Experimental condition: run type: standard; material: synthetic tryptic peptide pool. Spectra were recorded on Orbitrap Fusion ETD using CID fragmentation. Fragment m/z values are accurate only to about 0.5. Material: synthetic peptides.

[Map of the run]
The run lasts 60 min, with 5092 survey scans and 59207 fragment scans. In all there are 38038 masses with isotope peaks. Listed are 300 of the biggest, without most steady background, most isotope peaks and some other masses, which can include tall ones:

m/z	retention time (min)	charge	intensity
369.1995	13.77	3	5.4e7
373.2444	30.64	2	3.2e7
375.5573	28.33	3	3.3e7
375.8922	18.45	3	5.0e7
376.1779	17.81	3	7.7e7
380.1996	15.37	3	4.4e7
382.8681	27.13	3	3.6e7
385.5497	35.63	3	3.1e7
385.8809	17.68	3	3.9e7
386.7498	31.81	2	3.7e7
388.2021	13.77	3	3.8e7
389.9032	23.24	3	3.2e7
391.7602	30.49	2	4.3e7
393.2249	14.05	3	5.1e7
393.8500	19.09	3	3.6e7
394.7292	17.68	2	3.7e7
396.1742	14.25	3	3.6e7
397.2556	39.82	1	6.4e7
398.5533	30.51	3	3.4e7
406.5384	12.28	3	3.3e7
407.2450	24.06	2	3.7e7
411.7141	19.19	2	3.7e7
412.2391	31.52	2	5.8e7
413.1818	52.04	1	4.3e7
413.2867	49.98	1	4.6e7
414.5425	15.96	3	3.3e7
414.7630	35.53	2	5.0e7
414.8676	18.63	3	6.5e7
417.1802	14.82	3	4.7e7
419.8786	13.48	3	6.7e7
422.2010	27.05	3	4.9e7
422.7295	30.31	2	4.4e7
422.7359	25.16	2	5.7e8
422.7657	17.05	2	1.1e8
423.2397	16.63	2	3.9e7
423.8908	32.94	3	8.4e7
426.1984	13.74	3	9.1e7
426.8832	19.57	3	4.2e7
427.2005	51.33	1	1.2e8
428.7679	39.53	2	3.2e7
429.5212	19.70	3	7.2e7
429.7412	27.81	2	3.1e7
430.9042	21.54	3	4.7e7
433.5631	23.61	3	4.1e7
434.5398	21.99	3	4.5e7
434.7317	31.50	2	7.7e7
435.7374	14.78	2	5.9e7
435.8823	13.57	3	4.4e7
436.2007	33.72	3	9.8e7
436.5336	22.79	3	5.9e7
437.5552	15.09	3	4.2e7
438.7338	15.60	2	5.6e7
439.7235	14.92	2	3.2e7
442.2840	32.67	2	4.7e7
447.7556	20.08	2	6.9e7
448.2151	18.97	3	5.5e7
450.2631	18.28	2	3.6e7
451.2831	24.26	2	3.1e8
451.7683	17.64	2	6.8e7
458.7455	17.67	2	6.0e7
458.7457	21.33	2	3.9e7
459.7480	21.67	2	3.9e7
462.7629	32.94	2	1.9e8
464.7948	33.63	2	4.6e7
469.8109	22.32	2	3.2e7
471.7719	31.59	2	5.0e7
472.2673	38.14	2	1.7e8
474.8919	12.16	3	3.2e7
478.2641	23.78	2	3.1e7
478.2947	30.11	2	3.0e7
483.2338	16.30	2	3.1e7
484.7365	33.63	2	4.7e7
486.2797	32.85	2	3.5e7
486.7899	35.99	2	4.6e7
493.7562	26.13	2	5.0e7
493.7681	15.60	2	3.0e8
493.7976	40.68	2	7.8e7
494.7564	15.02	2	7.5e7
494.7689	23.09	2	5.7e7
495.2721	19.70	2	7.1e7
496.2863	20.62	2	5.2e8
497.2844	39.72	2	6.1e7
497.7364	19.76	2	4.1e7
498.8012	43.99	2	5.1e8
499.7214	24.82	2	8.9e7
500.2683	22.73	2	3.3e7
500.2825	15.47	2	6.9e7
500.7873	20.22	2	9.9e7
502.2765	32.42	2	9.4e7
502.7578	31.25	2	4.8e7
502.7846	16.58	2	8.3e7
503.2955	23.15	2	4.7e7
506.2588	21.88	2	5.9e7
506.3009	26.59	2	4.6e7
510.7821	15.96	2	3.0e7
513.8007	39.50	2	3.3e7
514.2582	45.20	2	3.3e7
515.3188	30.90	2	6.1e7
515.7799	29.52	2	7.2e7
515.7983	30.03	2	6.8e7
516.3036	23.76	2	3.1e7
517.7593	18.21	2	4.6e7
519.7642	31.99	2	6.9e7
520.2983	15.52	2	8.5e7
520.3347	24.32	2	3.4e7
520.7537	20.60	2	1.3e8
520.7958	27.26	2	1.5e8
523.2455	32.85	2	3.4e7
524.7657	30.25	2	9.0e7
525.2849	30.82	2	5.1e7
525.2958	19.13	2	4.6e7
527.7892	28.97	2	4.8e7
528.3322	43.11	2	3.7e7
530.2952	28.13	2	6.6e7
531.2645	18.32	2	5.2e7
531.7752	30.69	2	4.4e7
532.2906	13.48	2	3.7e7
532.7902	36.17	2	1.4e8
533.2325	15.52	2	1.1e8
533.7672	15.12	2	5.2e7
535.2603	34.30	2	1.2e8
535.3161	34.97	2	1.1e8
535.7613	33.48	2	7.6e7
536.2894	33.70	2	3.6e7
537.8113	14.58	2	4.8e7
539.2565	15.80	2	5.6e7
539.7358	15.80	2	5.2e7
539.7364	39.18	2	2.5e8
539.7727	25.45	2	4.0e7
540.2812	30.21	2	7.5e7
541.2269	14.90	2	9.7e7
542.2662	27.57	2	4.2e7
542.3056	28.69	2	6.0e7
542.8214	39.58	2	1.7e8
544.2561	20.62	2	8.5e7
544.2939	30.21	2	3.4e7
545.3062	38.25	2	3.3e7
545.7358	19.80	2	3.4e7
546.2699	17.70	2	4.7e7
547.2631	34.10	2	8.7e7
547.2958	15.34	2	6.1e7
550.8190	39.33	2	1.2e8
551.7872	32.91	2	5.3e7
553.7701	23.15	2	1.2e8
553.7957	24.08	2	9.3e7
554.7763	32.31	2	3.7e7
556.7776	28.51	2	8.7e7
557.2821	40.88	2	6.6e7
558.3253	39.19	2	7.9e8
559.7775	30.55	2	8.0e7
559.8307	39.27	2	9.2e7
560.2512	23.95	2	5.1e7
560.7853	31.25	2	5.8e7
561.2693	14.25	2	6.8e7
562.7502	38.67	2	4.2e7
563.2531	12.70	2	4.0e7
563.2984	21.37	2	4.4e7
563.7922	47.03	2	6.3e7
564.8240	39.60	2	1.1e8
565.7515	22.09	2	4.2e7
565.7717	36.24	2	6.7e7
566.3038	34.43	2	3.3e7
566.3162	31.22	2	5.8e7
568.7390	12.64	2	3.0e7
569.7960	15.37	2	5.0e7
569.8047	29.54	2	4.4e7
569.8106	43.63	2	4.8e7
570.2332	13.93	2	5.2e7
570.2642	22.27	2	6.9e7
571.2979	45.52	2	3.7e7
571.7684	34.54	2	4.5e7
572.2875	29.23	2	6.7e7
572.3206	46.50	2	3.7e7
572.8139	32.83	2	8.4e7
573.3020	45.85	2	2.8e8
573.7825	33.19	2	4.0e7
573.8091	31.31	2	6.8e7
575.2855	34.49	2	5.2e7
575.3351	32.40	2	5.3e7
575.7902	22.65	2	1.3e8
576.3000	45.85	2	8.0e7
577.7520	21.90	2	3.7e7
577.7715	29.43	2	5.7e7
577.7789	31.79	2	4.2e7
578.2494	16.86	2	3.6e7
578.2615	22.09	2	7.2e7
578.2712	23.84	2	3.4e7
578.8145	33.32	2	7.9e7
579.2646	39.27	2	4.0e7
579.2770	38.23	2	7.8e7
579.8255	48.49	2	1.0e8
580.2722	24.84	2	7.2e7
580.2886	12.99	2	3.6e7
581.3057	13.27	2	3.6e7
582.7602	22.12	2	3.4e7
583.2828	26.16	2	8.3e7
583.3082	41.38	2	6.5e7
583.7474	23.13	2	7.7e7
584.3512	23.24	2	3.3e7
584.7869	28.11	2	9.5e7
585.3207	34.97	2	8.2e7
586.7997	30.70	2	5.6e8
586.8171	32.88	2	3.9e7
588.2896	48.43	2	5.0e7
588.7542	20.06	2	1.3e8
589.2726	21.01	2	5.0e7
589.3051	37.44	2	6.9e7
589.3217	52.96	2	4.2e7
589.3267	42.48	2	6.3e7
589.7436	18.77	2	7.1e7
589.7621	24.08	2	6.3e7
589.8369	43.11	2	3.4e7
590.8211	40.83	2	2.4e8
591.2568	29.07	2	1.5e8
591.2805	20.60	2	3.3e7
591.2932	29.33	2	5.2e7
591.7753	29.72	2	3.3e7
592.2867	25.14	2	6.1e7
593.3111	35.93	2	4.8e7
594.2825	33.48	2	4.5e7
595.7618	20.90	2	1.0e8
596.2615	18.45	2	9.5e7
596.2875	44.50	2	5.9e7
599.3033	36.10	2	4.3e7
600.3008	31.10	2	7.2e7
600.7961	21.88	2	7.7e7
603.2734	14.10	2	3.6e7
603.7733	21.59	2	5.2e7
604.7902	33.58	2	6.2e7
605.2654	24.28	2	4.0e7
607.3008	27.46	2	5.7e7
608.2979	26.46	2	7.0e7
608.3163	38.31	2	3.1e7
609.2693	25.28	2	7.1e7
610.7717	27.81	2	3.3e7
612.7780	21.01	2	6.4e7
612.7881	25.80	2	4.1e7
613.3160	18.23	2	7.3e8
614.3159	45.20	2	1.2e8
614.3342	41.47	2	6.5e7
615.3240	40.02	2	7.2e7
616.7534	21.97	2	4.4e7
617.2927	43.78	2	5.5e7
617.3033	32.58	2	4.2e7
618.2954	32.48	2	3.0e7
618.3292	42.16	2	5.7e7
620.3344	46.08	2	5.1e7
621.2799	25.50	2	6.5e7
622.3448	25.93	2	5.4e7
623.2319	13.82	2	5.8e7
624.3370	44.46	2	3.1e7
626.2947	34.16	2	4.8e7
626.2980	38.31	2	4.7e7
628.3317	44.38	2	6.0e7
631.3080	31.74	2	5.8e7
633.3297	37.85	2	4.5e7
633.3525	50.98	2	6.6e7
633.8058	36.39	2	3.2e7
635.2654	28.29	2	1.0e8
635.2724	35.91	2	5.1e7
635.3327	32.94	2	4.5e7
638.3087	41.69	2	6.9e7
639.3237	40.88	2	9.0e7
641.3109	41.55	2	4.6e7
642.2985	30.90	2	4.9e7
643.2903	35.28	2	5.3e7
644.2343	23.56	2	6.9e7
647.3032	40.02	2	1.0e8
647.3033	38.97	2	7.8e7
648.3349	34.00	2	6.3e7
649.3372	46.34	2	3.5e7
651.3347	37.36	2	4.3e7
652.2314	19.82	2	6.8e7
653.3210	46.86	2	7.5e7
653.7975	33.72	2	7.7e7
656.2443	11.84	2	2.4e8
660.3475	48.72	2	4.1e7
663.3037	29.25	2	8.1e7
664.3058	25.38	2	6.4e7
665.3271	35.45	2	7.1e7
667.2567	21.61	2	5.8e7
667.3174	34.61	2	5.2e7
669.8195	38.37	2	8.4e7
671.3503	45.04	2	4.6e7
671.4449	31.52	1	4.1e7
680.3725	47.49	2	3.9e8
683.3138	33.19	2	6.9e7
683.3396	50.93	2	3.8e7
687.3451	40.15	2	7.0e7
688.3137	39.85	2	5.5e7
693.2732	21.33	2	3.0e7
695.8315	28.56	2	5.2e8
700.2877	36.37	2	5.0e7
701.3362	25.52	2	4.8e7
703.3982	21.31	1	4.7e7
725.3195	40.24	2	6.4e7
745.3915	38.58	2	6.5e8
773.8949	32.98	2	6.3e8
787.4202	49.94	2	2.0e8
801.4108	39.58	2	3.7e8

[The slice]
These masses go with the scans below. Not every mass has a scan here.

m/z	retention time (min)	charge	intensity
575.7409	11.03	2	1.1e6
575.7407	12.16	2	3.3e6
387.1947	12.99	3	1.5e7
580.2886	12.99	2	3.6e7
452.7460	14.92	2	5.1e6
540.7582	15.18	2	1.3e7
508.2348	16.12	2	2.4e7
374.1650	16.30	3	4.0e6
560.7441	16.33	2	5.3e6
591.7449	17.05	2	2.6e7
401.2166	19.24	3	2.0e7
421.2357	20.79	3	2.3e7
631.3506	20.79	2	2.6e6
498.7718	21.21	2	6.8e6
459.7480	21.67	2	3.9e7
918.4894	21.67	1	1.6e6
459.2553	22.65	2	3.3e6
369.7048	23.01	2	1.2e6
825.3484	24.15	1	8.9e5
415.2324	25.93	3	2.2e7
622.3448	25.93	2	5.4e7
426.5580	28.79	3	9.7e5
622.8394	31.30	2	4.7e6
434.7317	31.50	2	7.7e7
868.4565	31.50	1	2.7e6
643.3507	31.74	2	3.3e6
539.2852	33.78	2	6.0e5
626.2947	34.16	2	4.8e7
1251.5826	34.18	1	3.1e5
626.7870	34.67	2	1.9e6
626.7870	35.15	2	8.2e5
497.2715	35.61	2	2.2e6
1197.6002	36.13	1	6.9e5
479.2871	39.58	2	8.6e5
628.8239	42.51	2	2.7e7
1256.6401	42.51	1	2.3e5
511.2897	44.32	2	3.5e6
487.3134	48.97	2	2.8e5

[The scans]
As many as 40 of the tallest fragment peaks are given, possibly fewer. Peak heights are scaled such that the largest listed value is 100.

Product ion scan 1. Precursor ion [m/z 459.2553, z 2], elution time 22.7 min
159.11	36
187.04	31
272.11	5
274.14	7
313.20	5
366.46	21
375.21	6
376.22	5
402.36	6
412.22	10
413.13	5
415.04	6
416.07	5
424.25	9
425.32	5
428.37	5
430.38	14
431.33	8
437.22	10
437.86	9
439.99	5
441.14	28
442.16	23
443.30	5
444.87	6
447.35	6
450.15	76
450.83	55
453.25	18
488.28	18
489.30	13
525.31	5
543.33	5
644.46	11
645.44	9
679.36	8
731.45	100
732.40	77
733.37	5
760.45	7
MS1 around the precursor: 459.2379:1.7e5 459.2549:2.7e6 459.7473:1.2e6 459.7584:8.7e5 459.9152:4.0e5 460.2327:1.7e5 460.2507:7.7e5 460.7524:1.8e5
Fragment assignments:
- y4, 375.21
- y5 +L, 488.28
- y7 +GV, 644.46
- y8 +S, 731.45
- y8(2+), 366.46
- b2 +SV, 187.04
- b3 +S, 274.14
- b5 +GV, 430.38
- b6 +L, 543.33
- b4-H2O, 313.20
- b5-H2O, 412.22
- b6-H2O, 525.31
- a2, 159.11
- parent-H2O(2+), 450.15
Matches:
1) SVSGVLNGGK (99%)

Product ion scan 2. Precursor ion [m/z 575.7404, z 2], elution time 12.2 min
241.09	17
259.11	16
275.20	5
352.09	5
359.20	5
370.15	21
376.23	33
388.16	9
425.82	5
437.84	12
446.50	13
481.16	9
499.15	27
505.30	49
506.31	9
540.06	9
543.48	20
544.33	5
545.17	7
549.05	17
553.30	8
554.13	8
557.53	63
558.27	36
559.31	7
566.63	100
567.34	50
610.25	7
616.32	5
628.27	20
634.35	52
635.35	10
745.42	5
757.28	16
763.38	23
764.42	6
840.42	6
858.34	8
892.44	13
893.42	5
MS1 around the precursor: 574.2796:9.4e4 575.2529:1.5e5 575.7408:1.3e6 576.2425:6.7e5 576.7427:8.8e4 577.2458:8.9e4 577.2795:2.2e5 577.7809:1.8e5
Fragment assignments:
- y2 +QK, 275.20
- y3 +T, 376.23
- y4 +E, 505.30
- y5 +E, 634.35
- y6 +E, 763.38
- y7 +E, 892.44
- b2 +EE, 259.11
- b3 +E, 388.16
- y3-NH3, 359.20
- y5-H2O, 616.32
- y6-H2O, 745.42
- y7-H2O(2+), 437.84
- b2-H2O, 241.09
- b3-H2O, 370.15
- b4-H2O, 499.15
- b5-H2O, 628.27
- b6-H2O, 757.28
- b7-H2O, 858.34
- parent-H2O(2+), 566.63
- y4 13C, 506.31
- y5 13C, 635.35
- y6 13C, 764.42
- y7 13C, 893.42
Matches:
1) EEEEEETQK (99%)

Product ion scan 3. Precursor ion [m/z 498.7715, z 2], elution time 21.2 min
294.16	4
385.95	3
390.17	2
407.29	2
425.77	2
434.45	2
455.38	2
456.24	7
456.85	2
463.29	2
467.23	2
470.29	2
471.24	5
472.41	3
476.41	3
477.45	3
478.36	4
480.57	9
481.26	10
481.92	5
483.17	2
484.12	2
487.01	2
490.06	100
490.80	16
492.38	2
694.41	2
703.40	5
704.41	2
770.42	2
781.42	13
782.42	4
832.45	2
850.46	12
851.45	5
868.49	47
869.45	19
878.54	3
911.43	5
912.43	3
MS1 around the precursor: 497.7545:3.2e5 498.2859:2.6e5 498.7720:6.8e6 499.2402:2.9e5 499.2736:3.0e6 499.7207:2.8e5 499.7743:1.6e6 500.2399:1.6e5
Fragment assignments:
- y2 +FK, 294.16
- y3 +L, 407.29
- y4 +A, 478.36
- y6 +SE, 694.41
- y7 +S, 781.42
- y8 +S, 868.49
- b7, 703.40
- b8 +F, 850.46
- b8-H2O, 832.45
- parent-H2O(2+), 490.06
- b7 13C, 704.41
- y7 13C, 782.42
- y8 13C, 869.45
Matches:
1) KSSSEALFK (99%)

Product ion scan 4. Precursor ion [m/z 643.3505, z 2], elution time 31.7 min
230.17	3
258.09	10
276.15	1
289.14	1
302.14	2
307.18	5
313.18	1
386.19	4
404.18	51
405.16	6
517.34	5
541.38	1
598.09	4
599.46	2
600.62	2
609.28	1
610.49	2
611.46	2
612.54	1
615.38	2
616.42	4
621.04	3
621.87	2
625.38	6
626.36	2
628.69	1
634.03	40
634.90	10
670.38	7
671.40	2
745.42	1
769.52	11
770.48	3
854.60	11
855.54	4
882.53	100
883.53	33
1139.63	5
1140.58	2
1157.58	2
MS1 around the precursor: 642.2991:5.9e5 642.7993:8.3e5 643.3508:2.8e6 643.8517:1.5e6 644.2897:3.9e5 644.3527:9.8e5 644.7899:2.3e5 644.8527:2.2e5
Fragment assignments:
- y2 +C[+57.0215]K, 307.18
- y3 +P, 404.18
- y4 +I, 517.34
- y5 +V, 616.42
- b4, 541.38
- b5 +E, 670.38
- b6 +V, 769.52
- b7 +I, 882.53
- b9 +PC[+57.0215], 1139.63
- y3-H2O, 386.19
- a7, 854.60
- parent-H2O(2+), 634.03
- y3 13C, 405.16
- b5 13C, 671.40
- b6 13C, 770.48
- b7 13C, 883.53
- b9 13C, 1140.58
Matches:
1) [+42.0106]-RTQIEVIPC[+57.0215]K (99%)

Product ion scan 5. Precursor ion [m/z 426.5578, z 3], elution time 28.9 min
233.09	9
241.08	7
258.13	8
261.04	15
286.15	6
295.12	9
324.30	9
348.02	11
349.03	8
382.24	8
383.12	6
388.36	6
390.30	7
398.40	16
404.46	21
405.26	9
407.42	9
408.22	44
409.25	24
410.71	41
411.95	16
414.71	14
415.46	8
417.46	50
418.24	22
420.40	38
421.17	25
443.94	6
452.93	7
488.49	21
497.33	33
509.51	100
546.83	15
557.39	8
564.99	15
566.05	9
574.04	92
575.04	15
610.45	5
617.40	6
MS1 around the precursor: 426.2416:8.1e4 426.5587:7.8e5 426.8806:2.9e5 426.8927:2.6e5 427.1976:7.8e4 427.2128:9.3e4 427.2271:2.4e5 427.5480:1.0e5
Fragment assignments: -
Matches: unassigned

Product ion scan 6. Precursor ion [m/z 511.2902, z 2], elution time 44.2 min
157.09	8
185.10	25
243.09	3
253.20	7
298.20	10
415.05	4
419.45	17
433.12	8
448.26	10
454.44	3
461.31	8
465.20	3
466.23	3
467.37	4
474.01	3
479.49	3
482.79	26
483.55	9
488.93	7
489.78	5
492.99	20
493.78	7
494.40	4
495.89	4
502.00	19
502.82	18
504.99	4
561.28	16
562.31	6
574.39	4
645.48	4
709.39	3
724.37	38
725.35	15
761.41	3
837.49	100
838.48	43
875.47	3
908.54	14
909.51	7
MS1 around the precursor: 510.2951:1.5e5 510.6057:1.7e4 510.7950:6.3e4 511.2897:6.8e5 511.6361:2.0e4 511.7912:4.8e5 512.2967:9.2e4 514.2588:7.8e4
Fragment assignments:
- y3 +WDK, 448.26
- y4 +I, 561.28
- y5 +Y, 724.37
- y6 +L, 837.49
- y6(2+), 419.45
- y7 +A, 908.54
- b2 +IA, 185.10
- b3 +L, 298.20
- b4 +Y, 461.31
- b5 +I, 574.39
- b7 +WD, 875.47
- a2, 157.09
- y4 13C, 562.31
- y5 13C, 725.35
- y6 13C, 838.48
- y7 13C, 909.51
Matches:
1) IALYIWDK (99%)

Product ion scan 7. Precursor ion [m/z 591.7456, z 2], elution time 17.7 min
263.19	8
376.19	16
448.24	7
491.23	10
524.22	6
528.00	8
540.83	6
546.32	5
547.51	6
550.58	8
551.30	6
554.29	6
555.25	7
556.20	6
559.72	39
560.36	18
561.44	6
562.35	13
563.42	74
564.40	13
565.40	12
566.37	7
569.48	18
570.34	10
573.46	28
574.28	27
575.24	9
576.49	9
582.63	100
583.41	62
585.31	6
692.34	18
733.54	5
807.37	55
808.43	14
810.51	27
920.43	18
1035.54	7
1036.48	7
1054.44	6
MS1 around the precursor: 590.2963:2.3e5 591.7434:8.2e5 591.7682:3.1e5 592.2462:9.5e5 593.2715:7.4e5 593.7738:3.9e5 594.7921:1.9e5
Fragment assignments:
- y4, 448.24
- y5 +D, 563.42
- y6 +E, 692.34
- y7 +D, 807.37
- y8 +L, 920.43
- y9 +D, 1035.54
- b2 +M[+15.9949]D, 263.19
- b3 +L, 376.19
- b4 +D, 491.23
- y5-NH3, 546.32
- parent-H2O(2+), 582.63
- y5 13C, 564.40
- y7 13C, 808.43
Matches:
1) M[+15.9949]DLDEDTAEK (99%)

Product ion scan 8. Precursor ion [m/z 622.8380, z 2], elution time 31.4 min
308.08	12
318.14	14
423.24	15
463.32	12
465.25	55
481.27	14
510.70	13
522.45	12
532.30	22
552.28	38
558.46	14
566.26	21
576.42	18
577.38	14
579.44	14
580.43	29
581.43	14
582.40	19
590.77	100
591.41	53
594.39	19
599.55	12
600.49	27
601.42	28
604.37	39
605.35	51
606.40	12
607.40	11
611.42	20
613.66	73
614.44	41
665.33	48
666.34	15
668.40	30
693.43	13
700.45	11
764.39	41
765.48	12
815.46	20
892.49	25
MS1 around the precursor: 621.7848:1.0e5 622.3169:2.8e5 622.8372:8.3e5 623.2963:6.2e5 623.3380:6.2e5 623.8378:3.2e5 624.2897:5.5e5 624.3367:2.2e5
Fragment assignments:
- y3 +TM[+15.9949]R, 423.24
- y4 +E, 552.28
- y5 +I, 665.33
- y6 +V, 764.39
- y7 +Q, 892.49
- b4, 481.27
- b5 +V, 580.43
- b6 +I, 693.43
- b4-H2O, 463.32
- parent-H2O(2+), 613.66
- b5 13C, 581.43
- y5 13C, 666.34
- y6 13C, 765.48
Matches:
1) [-17.0265]-QLKQVIETM[+15.9949]R (99%)

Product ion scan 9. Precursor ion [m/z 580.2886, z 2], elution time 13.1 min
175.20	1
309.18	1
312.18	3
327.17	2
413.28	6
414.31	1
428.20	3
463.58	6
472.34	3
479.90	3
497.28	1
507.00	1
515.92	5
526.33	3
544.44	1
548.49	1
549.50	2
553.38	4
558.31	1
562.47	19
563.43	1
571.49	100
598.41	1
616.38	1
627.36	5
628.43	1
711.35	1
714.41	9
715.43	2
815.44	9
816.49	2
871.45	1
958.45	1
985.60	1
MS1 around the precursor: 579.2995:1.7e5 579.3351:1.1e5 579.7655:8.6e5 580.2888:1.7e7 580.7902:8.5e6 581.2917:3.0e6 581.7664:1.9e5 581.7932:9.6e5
Fragment assignments:
- y2 +HR, 312.18
- y3 +T, 413.28
- y4 +L, 526.33
- y5 +T, 627.36
- y6 +S, 714.41
- y7 +T, 815.44
- y8(2+) +Q, 472.34
- y9(2+) +S, 515.92
- b3-H2O, 327.17
- b4-H2O, 428.20
- parent-H2O(2+), 571.49
- y3 13C, 414.31
- y5 13C, 628.43
- y6 13C, 715.43
- y7 13C, 816.49
Matches:
1) ESQTSTLTHR (99%)

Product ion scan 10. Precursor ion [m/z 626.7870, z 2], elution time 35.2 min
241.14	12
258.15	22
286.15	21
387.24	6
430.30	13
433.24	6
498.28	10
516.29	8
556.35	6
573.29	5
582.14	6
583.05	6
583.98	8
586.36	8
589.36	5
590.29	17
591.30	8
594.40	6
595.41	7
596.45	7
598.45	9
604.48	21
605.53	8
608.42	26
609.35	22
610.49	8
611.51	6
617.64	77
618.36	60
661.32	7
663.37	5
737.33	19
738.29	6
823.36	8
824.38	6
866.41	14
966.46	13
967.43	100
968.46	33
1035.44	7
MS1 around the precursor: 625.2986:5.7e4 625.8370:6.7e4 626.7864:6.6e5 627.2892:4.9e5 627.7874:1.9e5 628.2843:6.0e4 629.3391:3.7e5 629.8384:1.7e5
Fragment assignments:
- y4, 430.30
- y5 +C[+57.0215], 590.29
- y6 +F, 737.33
- y7 +E, 866.41
- y8 +T, 967.43
- b2 +WV, 286.15
- b3 +T, 387.24
- b4 +E, 516.29
- b5 +F, 663.37
- b6 +C[+57.0215], 823.36
- b8 +PN[+0.9840], 1035.44
- y5-NH3, 573.29
- b4-H2O, 498.28
- a2, 258.15
- parent-H2O(2+), 617.64
- y5 13C, 591.30
- y6 13C, 738.29
- y8 13C, 968.46
Matches:
1) WVTEFC[+57.0215]PN[+0.9840]AK (98%)

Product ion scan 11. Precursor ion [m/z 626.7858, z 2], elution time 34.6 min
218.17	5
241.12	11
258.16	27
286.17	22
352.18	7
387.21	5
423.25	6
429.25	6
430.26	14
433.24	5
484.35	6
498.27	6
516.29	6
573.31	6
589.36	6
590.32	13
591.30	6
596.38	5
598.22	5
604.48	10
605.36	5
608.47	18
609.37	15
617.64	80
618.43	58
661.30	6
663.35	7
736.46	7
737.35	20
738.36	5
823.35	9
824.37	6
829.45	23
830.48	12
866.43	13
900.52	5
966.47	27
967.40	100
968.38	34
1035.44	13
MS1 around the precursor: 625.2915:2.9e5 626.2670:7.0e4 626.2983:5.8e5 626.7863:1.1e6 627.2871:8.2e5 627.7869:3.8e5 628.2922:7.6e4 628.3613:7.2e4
The same precursor as scan 10. Shared peaks include scan 10's b5, b6, b8, y4, y5, y6, y7 and y8.
Fragment assignments:
- y2 +AK, 218.17
- y4 +PN[+0.9840], 430.26
- y5 +C[+57.0215], 590.32
- y6 +F, 737.35
- y7 +E, 866.43
- y8 +T, 967.40
- y8(2+), 484.35
- b2 +WV, 286.17
- b3 +T, 387.21
- b4 +E, 516.29
- b5 +F, 663.35
- b6 +C[+57.0215], 823.35
- b8 +PN[+0.9840], 1035.44
- y5-NH3, 573.31
- b4-H2O, 498.27
- a2, 258.16
- parent-H2O(2+), 617.64
- y5 13C, 591.30
- y6 13C, 738.36
- y8 13C, 968.38
Matches:
1) WVTEFC[+57.0215]PN[+0.9840]AK (98%)

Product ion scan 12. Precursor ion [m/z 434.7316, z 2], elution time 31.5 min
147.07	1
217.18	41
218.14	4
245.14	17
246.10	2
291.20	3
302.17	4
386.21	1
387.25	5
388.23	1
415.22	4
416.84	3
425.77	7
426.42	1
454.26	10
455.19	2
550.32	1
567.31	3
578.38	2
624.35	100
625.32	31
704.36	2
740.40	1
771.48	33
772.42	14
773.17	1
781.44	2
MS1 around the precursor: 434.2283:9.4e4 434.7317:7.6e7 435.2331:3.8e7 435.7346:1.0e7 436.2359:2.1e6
Fragment assignments:
- y3 +GSK, 291.20
- y4 +Y, 454.26
- y5 +I, 567.31
- y6 +G, 624.35
- y7 +F, 771.48
- b2 +PF, 245.14
- b3 +G, 302.17
- b4 +I, 415.22
- b7-H2O, 704.36
- a2, 217.18
- a4, 387.25
- parent-H2O(2+), 425.77
- y4 13C, 455.19
- y6 13C, 625.32
- y7 13C, 772.42
Matches:
1) PFGIYGSK (99%)

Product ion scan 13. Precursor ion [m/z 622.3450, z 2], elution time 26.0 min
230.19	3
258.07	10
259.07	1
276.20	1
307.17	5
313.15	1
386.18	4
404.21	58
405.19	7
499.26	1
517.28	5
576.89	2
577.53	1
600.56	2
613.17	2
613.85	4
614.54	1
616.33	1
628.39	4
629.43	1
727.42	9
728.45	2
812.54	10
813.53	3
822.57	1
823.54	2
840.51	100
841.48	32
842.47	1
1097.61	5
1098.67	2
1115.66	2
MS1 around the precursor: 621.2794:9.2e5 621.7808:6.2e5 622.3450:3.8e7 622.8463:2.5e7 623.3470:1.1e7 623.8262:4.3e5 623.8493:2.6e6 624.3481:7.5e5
Relative to scan 4, the neutral mass is about 42.01 Da lighter. The peaks in common include that scan's y2, y3 and y4. Moved by the same mass: scan 4's b5 to 628.39, b6 to 727.42, b7 to 840.51, b9 to 1097.61.
Fragment assignments:
- y2 +C[+57.0215]K, 307.17
- y3 +P, 404.21
- y4 +I, 517.28
- b2 +RT, 258.07
- b5 +QIE, 628.39
- b6 +V, 727.42
- b7 +I, 840.51
- b9 +PC[+57.0215], 1097.61
- a2, 230.19
- a7, 812.54
- y3 13C, 405.19
- b5 13C, 629.43
- b7 13C, 841.48
- b9 13C, 1098.67
Matches:
1) RTQIEVIPC[+57.0215]K (99%)

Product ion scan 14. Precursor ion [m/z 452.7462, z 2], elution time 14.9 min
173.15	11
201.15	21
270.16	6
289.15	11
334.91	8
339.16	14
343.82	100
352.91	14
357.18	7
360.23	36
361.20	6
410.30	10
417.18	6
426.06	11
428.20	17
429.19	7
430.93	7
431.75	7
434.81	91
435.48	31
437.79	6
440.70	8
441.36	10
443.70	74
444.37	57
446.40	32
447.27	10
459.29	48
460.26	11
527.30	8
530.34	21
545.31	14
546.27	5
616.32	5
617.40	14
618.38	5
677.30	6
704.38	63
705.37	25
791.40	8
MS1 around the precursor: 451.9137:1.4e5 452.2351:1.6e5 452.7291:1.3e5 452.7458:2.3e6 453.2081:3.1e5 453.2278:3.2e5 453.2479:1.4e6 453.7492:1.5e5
Fragment assignments:
- y2 +NR, 289.15
- y3 +A, 360.23
- y4 +V, 459.29
- y5 +A, 530.34
- y6 +S, 617.40
- y7 +S, 704.38
- y7(2+), 352.91
- y8 +S, 791.40
- b2 +LS, 201.15
- b6, 545.31
- b7 +A, 616.32
- b3-H2O, 270.16
- b4-H2O, 357.18
- b5-H2O, 428.20
- b6-H2O, 527.30
- a2, 173.15
- parent-H2O(2+), 443.70
- y3 13C, 361.20
- b5-H2O 13C, 429.19
- y4 13C, 460.26
- b6 13C, 546.27
- y6 13C, 618.38
- y7 13C, 705.37
Matches:
1) LSSSAVANR (99%)

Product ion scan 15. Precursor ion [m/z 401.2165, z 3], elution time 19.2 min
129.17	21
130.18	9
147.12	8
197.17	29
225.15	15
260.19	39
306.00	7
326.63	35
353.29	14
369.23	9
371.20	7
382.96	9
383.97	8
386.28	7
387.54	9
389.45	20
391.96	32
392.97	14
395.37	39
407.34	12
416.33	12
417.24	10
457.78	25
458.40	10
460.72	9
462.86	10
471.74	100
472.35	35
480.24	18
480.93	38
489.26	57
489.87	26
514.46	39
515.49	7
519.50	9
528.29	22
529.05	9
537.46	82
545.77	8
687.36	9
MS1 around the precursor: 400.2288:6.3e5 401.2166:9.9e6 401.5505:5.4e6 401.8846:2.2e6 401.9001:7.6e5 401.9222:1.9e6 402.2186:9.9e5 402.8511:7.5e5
Fragment assignments:
- y1 +K, 147.12
- y2 +L, 260.19
- y3 +E, 389.45
- y5(2+) +C[+57.0215]R, 353.29
- y7(2+) +SK, 460.72
- y8(2+) +G, 489.26
- y8(3+), 326.63
- y9(2+) +L, 545.77
- b2 +[-17.0265]-QL, 225.15
- b4 +GS, 369.23
- b7(2+) +KC[+57.0215]R, 407.34
- b8(2+) +E, 471.74
- y1-H2O, 129.17
- y3-H2O, 371.20
- b8-H2O(2+), 462.86
- b9-H2O(2+), 519.50
- a2, 197.17
- b9(2+) or y4-NH3, 528.29
- parent-H2O(3+), 395.37
Matches:
1) [-17.0265]-QLGSKC[+57.0215]RELK (99%)

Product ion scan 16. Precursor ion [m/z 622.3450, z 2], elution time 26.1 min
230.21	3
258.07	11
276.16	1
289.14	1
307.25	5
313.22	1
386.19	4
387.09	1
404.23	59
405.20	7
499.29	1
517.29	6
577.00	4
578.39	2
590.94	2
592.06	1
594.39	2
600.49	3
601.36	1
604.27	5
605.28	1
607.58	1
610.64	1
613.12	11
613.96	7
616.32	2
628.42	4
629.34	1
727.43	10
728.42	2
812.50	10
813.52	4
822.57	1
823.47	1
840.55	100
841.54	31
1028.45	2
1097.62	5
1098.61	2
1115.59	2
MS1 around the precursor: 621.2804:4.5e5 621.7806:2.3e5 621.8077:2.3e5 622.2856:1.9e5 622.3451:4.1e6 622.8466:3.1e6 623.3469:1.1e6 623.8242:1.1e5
Same precursor as scan 13 and at about the same time. The peaks in common include that scan's b2, b5, b6, b7, b9, y2, y3 and y4.
Fragment assignments:
- y2 +C[+57.0215]K, 307.25
- y3 +P, 404.23
- y4 +I, 517.29
- y5 +V, 616.32
- b2 +RT, 258.07
- b5 +QIE, 628.42
- b6 +V, 727.43
- b7 +I, 840.55
- b9 +PC[+57.0215], 1097.62
- a2, 230.21
- a5, 600.49
- a7, 812.50
- parent-H2O(2+), 613.12
- y3 13C, 405.20
- b5 13C, 629.34
- b7 13C, 841.54
- b9 13C, 1098.61
Matches:
1) RTQIEVIPC[+57.0215]K (99%)

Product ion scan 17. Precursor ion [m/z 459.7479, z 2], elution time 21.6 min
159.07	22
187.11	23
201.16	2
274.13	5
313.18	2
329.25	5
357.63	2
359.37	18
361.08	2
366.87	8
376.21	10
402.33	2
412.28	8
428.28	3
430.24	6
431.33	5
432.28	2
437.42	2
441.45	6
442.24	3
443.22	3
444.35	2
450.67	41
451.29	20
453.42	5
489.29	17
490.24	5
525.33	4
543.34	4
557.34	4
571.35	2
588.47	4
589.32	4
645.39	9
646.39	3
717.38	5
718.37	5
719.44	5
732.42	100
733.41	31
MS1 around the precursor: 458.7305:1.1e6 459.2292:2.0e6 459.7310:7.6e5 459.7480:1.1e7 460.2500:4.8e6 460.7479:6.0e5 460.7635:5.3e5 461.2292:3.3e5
Relative to scan 1, the neutral mass is about 0.99 Da heavier. Shared peaks include that scan's b2, b3, b5, b6 and y8(2+).
Fragment assignments:
- y4, 376.21
- y5 +L, 489.29
- y6 +V, 588.47
- y7 +G, 645.39
- y8 +S, 732.42
- y8(2+), 366.87
- b2 +SV, 187.11
- b3 +S, 274.13
- b5 +GV, 430.24
- b6 +L, 543.34
- y6-NH3, 571.35
- b4-H2O, 313.18
- b5-H2O, 412.28
- b6-H2O, 525.33
- a2, 159.07
- a5, 402.33
- parent-H2O(2+), 450.67
- y5 13C, 490.24
- y7 13C, 646.39
- y8 13C, 733.41
Matches:
1) SVSGVLN[+0.9840]GGK (90%)

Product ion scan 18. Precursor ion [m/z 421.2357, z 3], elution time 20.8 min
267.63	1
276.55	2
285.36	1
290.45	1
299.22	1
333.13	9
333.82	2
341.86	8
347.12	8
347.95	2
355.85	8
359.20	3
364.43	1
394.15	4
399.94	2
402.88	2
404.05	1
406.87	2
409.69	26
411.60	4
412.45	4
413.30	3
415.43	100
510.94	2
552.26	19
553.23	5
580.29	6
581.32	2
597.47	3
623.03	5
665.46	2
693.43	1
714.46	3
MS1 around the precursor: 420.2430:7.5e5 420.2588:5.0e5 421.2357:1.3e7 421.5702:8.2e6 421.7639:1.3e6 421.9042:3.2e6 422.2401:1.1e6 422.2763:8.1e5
Fragment assignments:
- y4, 552.26
- y5(2+) +I, 333.13
- b5, 597.47
- b6(2+) +I, 355.85
- parent-H2O(3+), 415.43
- y4 13C, 553.23
Matches:
1) QLKQVIETM[+15.9949]R (90%)

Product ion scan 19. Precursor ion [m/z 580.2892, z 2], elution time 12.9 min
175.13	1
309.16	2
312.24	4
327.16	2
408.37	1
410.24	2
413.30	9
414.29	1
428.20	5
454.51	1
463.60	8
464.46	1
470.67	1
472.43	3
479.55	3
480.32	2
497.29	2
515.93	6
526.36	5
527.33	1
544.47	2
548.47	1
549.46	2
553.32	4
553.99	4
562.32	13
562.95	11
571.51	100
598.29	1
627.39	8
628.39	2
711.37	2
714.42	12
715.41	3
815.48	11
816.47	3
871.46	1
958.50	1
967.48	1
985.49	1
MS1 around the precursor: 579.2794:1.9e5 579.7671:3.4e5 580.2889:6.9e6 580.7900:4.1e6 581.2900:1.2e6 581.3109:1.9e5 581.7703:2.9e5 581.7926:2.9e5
The same precursor as scan 9 and at about the same time. Recurring here: scan 9's y2, y3, y4, y5, y6, y7, y8(2+) and y9(2+).
Fragment assignments:
- y1 +R, 175.13
- y2 +H, 312.24
- y3 +T, 413.30
- y4 +L, 526.36
- y5 +T, 627.39
- y6 +S, 714.42
- y7 +T, 815.48
- y8(2+) +Q, 472.43
- y9(2+) +S, 515.93
- b9, 985.49
- b3-H2O, 327.16
- b4-H2O, 428.20
- parent-H2O(2+), 571.51
- y3 13C, 414.29
- y4 13C, 527.33
- y5 13C, 628.39
- y6 13C, 715.41
- y7 13C, 816.47
Matches:
1) ESQTSTLTHR (99%)

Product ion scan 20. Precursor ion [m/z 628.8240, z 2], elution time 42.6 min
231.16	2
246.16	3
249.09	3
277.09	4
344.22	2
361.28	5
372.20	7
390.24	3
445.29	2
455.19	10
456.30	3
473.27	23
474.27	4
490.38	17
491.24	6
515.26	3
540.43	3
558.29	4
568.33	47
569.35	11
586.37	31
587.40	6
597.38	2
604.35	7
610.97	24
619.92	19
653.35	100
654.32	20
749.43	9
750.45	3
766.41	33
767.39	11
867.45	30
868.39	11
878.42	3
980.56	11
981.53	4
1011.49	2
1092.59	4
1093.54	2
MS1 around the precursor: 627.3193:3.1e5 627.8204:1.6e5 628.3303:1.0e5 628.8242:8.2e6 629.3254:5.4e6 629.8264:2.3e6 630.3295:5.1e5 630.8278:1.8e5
Fragment assignments:
- y2 +VK, 246.16
- y3 +D, 361.28
- y4 +E, 490.38
- y5 +Y, 653.35
- y6 +I, 766.41
- y7 +T, 867.45
- y8 +L, 980.56
- b2 +EF, 277.09
- b3 +L, 390.24
- b5 +TI, 604.35
- b8 +YED, 1011.49
- y3-NH3, 344.22
- b3-H2O, 372.20
- b5-H2O, 586.37
- b7-H2O, 878.42
- b9-H2O, 1092.59
- a2, 249.09
- b4-H2O or y4-NH3, 473.27
- b6-H2O or y6-NH3, 749.43
- parent-H2O(2+), 619.92
- b5-H2O 13C, 587.40
- y5 13C, 654.32
- y7 13C, 868.39
- y8 13C, 981.53
Matches:
1) EFLTIYEDVK (99%)

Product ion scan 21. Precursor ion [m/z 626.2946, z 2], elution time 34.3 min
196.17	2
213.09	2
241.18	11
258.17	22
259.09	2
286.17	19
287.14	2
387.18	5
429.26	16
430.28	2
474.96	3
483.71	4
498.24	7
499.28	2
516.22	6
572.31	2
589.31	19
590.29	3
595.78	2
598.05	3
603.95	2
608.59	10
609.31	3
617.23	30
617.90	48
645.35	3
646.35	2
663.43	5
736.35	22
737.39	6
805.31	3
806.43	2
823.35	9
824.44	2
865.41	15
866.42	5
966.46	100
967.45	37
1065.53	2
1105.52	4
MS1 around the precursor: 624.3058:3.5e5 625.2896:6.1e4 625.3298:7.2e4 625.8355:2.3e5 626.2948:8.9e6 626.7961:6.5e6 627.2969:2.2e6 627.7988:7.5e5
Compared with scan 11, this peptide measures about 0.98 Da lighter. Recurring here: scan 11's b2, b3, b4, b5 and b6.
Fragment assignments:
- y4, 429.26
- y5 +C[+57.0215], 589.31
- y6 +F, 736.35
- y7 +E, 865.41
- y8 +T, 966.46
- y8(2+), 483.71
- y9 +V, 1065.53
- b2 +WV, 286.17
- b3 +T, 387.18
- b4 +E, 516.22
- b5 +F, 663.43
- b6 +C[+57.0215], 823.35
- b9 +PNA, 1105.52
- y5-NH3, 572.31
- b4-H2O, 498.24
- b5-H2O, 645.35
- b6-H2O, 805.31
- a2, 258.17
- parent-H2O(2+), 617.23
- y4 13C, 430.28
- y5 13C, 590.29
- y6 13C, 737.39
- b6 13C, 824.44
- y7 13C, 866.42
- y8 13C, 967.45
Matches:
1) WVTEFC[+57.0215]PNAK (99%)

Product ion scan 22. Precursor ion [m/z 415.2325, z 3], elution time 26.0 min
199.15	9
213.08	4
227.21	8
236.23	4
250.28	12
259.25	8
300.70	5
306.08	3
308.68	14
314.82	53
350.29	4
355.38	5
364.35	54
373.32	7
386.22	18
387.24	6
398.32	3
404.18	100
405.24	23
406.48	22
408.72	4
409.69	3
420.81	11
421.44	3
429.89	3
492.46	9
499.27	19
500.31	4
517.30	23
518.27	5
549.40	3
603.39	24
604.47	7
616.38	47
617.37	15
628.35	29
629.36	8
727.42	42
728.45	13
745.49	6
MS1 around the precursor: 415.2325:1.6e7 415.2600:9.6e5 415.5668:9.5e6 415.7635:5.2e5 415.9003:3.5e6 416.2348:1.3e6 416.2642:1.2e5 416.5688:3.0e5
Same neutral mass as scan 13, at another charge and at about the same time. Recurring here: that scan's b5, b6, y3 and y4.
Fragment assignments:
- y3 +PC[+57.0215]K, 404.18
- y4 +I, 517.30
- y4(2+), 259.25
- y5 +V, 616.38
- y5(2+), 308.68
- y6 +E, 745.49
- y6(2+), 373.32
- y7(2+) +I, 429.89
- b3 +RTQ, 386.22
- b4 +I, 499.27
- b4(2+), 250.28
- b5 +E, 628.35
- b5(2+), 314.82
- b6 +V, 727.42
- b6(2+), 364.35
- b9(2+) +IPC[+57.0215], 549.40
- b7(2+) or y7-H2O(2+), 420.81
- y3 13C, 405.24
- y4 13C, 518.27
- y5 13C, 617.37
- b5 13C, 629.36
- b6 13C, 728.45
Matches:
1) RTQIEVIPC[+57.0215]K (99%)

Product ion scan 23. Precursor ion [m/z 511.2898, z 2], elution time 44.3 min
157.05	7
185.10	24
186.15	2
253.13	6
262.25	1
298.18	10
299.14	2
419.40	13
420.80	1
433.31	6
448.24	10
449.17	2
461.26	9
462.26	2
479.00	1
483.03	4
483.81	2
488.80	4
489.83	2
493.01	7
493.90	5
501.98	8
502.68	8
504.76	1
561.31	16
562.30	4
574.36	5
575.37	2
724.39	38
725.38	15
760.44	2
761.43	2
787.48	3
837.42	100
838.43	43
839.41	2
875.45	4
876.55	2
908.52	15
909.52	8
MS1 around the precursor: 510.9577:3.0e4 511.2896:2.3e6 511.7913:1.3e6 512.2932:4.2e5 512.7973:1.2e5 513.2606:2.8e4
Same precursor as scan 6 and at about the same time. Recurring here: that scan's b5, b7, y3, y4, y5, y6, y6(2+) and y7.
Fragment assignments:
- y3 +WDK, 448.24
- y4 +I, 561.31
- y5 +Y, 724.39
- y6 +L, 837.42
- y6(2+), 419.40
- y7 +A, 908.52
- b2 +IA, 185.10
- b3 +L, 298.18
- b4 +Y, 461.26
- b5 +I, 574.36
- b6 +W, 760.44
- b7 +D, 875.45
- a2, 157.05
- a4, 433.31
- y3 13C, 449.17
- b4 13C, 462.26
- y4 13C, 562.30
- b5 13C, 575.37
- y5 13C, 725.38
- y6 13C, 838.43
- b7 13C, 876.55
- y7 13C, 909.52
Matches:
1) IALYIWDK (99%)

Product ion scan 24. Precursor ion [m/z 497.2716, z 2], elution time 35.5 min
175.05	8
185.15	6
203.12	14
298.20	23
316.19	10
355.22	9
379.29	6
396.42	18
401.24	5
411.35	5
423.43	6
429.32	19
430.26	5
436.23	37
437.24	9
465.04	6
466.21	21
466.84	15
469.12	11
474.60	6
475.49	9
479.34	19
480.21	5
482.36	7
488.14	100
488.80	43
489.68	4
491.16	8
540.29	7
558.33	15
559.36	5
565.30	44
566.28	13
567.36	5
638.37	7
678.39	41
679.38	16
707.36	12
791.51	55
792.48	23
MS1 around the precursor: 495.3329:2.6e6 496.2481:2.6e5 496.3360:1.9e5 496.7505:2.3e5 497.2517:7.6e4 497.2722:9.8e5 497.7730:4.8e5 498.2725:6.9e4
Fragment assignments:
- y3 +GFR, 379.29
- y4 +G, 436.23
- y5 +E, 565.30
- y6 +L, 678.39
- y7 +L, 791.51
- y7(2+), 396.42
- b2 +TT, 203.12
- b3 +L, 316.19
- b4 +L, 429.32
- b5 +E, 558.33
- b2-H2O, 185.15
- b3-H2O, 298.20
- b4-H2O, 411.35
- b5-H2O, 540.29
- parent-H2O(2+), 488.14
- b4 13C, 430.26
- y4 13C, 437.24
- b5 13C, 559.36
- y5 13C, 566.28
- y6 13C, 679.38
- y7 13C, 792.48
Matches:
1) TTLLEGGFR (99%)

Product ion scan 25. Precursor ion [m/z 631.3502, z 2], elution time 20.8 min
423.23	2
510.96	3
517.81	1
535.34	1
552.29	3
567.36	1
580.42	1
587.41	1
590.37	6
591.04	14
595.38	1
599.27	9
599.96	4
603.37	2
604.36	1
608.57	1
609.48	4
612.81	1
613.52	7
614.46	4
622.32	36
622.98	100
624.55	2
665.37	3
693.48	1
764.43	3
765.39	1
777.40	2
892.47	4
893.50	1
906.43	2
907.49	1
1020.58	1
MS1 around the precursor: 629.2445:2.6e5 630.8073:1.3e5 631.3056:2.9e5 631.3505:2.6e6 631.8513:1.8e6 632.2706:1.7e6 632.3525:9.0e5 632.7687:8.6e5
Against scan 8, the neutral mass is about 17.02 Da heavier. Shared peaks include that scan's y3, y4, y5, y6 and y7.
Fragment assignments:
- y3 +TM[+15.9949]R, 423.23
- y4 +E, 552.29
- y5 +I, 665.37
- y6 +V, 764.43
- y7 +Q, 892.47
- y8(2+) +K, 510.96
- parent-H2O(2+), 622.32
- y6 13C, 765.39
- y7 13C, 893.50
Matches:
1) QLKQVIETM[+15.9949]R (99%)

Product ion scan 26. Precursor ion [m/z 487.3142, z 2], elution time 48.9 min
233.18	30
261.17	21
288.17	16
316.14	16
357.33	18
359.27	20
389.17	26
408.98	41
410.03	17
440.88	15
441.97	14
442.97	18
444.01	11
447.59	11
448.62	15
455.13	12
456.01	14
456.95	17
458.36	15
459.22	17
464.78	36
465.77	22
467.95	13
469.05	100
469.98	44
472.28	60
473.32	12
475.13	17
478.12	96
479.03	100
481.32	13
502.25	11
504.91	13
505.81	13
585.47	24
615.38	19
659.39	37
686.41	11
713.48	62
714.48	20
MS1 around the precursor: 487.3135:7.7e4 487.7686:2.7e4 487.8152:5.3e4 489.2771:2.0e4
Fragment assignments:
- y2 +LR, 288.17
- y3 +A, 359.27
- y4 +L, 472.28
- y5 +L, 585.47
- y6 +K, 713.48
- y6(2+), 357.33
- b2 +M[+15.9949]L, 261.17
- b3 +K, 389.17
- b4 +L, 502.25
- b5 +L, 615.38
- b6 +A, 686.41
- a2, 233.18
- parent-H2O(2+), 478.12
- y4 13C, 473.32
- y6 13C, 714.48
Matches:
1) M[+15.9949]LKLLALR (99%)

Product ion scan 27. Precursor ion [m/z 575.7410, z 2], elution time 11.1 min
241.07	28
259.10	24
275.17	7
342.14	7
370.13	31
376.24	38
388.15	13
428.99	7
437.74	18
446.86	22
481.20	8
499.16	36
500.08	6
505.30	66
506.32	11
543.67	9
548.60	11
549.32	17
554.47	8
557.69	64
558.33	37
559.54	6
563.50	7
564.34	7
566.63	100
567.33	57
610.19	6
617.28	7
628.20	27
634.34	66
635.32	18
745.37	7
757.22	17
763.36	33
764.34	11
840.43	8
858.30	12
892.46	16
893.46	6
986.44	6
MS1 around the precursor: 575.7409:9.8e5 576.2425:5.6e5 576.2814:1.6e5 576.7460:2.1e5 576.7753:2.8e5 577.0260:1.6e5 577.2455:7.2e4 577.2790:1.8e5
Same precursor as scan 2. The peaks in common include scan 2's b2, b3, y2, y3, y4, y5, y6 and y7.
Fragment assignments:
- y2 +QK, 275.17
- y3 +T, 376.24
- y4 +E, 505.30
- y5 +E, 634.34
- y6 +E, 763.36
- y7 +E, 892.46
- y7(2+), 446.86
- b2 +EE, 259.10
- b3 +E, 388.15
- y5-NH3, 617.28
- y6-H2O, 745.37
- y7-H2O(2+), 437.74
- b2-H2O, 241.07
- b3-H2O, 370.13
- b4-H2O, 499.16
- b5-H2O, 628.20
- b6-H2O, 757.22
- b7-H2O, 858.30
- b8-H2O, 986.44
- parent-H2O(2+), 566.63
- b4-H2O 13C, 500.08
- y4 13C, 506.32
- y5 13C, 635.32
- y6 13C, 764.34
- y7 13C, 893.46
Matches:
1) EEEEEETQK (99%)

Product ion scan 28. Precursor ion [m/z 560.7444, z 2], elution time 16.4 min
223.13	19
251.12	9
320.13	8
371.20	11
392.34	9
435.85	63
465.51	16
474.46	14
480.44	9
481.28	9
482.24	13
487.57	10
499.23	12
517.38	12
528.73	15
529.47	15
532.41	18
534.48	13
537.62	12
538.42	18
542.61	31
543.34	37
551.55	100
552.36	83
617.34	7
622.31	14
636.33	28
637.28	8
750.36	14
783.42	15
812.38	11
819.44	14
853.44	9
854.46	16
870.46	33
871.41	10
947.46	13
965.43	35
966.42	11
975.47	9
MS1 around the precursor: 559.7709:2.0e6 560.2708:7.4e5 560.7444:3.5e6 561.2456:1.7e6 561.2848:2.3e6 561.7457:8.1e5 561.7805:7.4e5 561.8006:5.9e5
Fragment assignments:
- y3 +SQH, 371.20
- y4 +Q, 499.23
- y5 +H, 636.33
- y6 +F, 783.42
- y6(2+), 392.34
- y7 +S, 870.46
- y7(2+), 435.85
- y8(2+) +Y, 517.38
- b2 +SY, 251.12
- b5 +SFH, 622.31
- b6 +Q, 750.36
- b8 +SQ, 965.43
- y4-H2O, 481.28
- y4-NH3, 482.24
- y7-NH3, 853.44
- b3-H2O, 320.13
- b7-H2O, 819.44
- b8-H2O, 947.46
- a2, 223.13
- parent-H2O(2+), 551.55
- y5 13C, 637.28
- y7 13C, 871.41
- b8 13C, 966.42
Matches:
1) SYSFHQSQH (99%)

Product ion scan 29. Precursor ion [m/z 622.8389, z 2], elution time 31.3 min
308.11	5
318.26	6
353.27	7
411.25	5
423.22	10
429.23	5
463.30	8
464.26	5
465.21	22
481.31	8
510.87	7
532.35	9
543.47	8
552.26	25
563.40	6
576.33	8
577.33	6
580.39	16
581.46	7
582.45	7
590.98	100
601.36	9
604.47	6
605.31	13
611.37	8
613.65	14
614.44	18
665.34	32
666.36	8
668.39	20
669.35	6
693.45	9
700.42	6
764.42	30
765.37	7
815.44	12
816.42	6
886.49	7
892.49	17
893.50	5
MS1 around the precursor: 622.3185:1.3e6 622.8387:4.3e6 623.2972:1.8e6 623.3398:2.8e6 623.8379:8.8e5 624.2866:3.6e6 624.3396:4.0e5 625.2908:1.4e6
Same precursor as scan 8 and at about the same time. The peaks in common include scan 8's b4, b5, b6, y3, y4, y5, y6 and y7.
Fragment assignments:
- y3 +TM[+15.9949]R, 423.22
- y4 +E, 552.26
- y5 +I, 665.34
- y6 +V, 764.42
- y7 +Q, 892.49
- y8(2+) +K, 510.87
- b3 +[-17.0265]-QLK, 353.27
- b4 +Q, 481.31
- b5 +V, 580.39
- b6 +I, 693.45
- b4-H2O, 463.30
- b5-NH3, 563.40
- parent-H2O(2+), 613.65
- b5 13C, 581.46
- y5 13C, 666.36
- y6 13C, 765.37
- y7 13C, 893.50
Matches:
1) [-17.0265]-QLKQVIETM[+15.9949]R (99%)

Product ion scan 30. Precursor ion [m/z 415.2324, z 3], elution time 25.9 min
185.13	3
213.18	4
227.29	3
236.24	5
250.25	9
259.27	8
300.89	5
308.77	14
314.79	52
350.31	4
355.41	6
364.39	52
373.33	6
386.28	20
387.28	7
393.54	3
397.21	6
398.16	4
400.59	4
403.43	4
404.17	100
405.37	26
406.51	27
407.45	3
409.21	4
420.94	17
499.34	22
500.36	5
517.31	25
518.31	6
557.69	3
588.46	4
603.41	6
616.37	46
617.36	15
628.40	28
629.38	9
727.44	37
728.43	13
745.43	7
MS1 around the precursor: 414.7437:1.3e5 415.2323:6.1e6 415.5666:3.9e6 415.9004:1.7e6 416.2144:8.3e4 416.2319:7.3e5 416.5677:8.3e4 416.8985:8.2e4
The same neutral mass as scan 13, at another charge and at about the same time. Recurring here: that scan's b5, b6, y3 and y4.
Fragment assignments:
- y3 +PC[+57.0215]K, 404.17
- y4 +I, 517.31
- y4(2+), 259.27
- y5 +V, 616.37
- y5(2+), 308.77
- y6 +E, 745.43
- y6(2+), 373.33
- b3 +RTQ, 386.28
- b4 +I, 499.34
- b4(2+), 250.25
- b5 +E, 628.40
- b5(2+), 314.79
- b6 +V, 727.44
- b6(2+), 364.39
- b7(2+) or y7-H2O(2+), 420.94
- y4 13C, 518.31
- y5 13C, 617.36
- b5 13C, 629.38
- b6 13C, 728.43
Matches:
1) RTQIEVIPC[+57.0215]K (99%)

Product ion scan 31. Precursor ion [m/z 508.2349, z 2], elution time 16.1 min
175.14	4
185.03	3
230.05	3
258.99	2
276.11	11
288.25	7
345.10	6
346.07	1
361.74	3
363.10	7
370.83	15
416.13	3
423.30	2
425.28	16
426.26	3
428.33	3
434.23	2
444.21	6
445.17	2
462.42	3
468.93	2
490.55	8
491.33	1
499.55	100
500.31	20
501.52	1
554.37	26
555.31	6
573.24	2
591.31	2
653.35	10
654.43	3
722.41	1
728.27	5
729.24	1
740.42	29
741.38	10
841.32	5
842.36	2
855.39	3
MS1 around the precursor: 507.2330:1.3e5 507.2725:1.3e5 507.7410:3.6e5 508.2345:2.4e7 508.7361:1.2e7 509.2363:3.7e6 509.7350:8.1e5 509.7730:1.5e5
Fragment assignments:
- y1 +R, 175.14
- y2 +L, 288.25
- y3 +H, 425.28
- y4 +E, 554.37
- y5 +V, 653.35
- y6 +S, 740.42
- y6(2+), 370.83
- y7 +D, 855.39
- y7(2+), 428.33
- b2 +C[+57.0215]D, 276.11
- b3 +S, 363.10
- b5 +VE, 591.31
- b6 +H, 728.27
- b7 +L, 841.32
- y6-H2O, 722.41
- y6-H2O(2+), 361.74
- b3-H2O, 345.10
- b4-H2O, 444.21
- b5-H2O, 573.24
- parent-H2O(2+), 499.55
- y3 13C, 426.26
- y4 13C, 555.31
- y5 13C, 654.43
- b6 13C, 729.24
- y6 13C, 741.38
- b7 13C, 842.36
Matches:
1) C[+57.0215]DSVEHLR (99%)

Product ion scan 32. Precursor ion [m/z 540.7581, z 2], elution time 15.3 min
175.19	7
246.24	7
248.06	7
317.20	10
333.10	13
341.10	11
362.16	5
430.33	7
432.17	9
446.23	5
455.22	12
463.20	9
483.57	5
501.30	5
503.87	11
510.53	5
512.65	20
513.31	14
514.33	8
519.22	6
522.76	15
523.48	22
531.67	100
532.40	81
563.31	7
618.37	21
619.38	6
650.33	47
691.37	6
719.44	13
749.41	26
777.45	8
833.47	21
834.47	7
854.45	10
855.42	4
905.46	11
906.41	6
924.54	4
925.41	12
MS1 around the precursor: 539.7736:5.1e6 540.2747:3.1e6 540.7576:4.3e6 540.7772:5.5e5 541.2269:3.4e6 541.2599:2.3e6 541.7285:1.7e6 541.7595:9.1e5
Fragment assignments:
- y1 +R, 175.19
- y2 +A, 246.24
- y3 +A, 317.20
- y4 +L, 430.33
- y6 +ST, 618.37
- y7 +T, 719.44
- y8 +N, 833.47
- b2 +C[+57.0215]S, 248.06
- b3 +N, 362.16
- b4 +T, 463.20
- b9, 906.41
- y5-H2O, 513.31
- b4-NH3, 446.23
- parent-H2O(2+), 531.67
- y6 13C, 619.38
- y8 13C, 834.47
Matches:
1) C[+57.0215]SNTSTLAAR (99%)

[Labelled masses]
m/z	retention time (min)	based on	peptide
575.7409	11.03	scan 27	EEEEEETQK
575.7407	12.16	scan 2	EEEEEETQK
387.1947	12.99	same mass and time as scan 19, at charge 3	ESQTSTLTHR
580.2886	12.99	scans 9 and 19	ESQTSTLTHR
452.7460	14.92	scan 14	LSSSAVANR
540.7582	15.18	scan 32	C[+57.0215]SNTSTLAAR
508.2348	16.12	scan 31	C[+57.0215]DSVEHLR
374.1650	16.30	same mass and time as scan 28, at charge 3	SYSFHQSQH
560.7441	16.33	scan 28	SYSFHQSQH
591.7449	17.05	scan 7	M[+15.9949]DLDEDTAEK
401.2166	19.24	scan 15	[-17.0265]-QLGSKC[+57.0215]RELK
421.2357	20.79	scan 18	QLKQVIETM[+15.9949]R
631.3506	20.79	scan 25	QLKQVIETM[+15.9949]R
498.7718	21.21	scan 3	KSSSEALFK
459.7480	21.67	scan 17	SVSGVLN[+0.9840]GGK
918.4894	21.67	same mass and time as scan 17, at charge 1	SVSGVLN[+0.9840]GGK
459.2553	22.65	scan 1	SVSGVLNGGK
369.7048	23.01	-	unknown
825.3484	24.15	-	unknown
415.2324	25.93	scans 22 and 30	RTQIEVIPC[+57.0215]K
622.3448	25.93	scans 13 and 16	RTQIEVIPC[+57.0215]K
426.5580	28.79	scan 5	unknown
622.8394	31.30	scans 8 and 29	[-17.0265]-QLKQVIETM[+15.9949]R
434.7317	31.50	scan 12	PFGIYGSK
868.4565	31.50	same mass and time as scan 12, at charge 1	PFGIYGSK
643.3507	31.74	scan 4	[+42.0106]-RTQIEVIPC[+57.0215]K
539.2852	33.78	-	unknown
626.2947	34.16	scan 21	WVTEFC[+57.0215]PNAK
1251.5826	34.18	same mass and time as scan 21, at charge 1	WVTEFC[+57.0215]PNAK
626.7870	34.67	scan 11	WVTEFC[+57.0215]PN[+0.9840]AK
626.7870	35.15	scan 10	WVTEFC[+57.0215]PN[+0.9840]AK
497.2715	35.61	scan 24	TTLLEGGFR
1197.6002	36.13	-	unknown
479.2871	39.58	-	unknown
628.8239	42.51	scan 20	EFLTIYEDVK
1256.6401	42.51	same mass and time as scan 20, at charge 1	EFLTIYEDVK
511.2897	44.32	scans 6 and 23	IALYIWDK
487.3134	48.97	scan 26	M[+15.9949]LKLLALR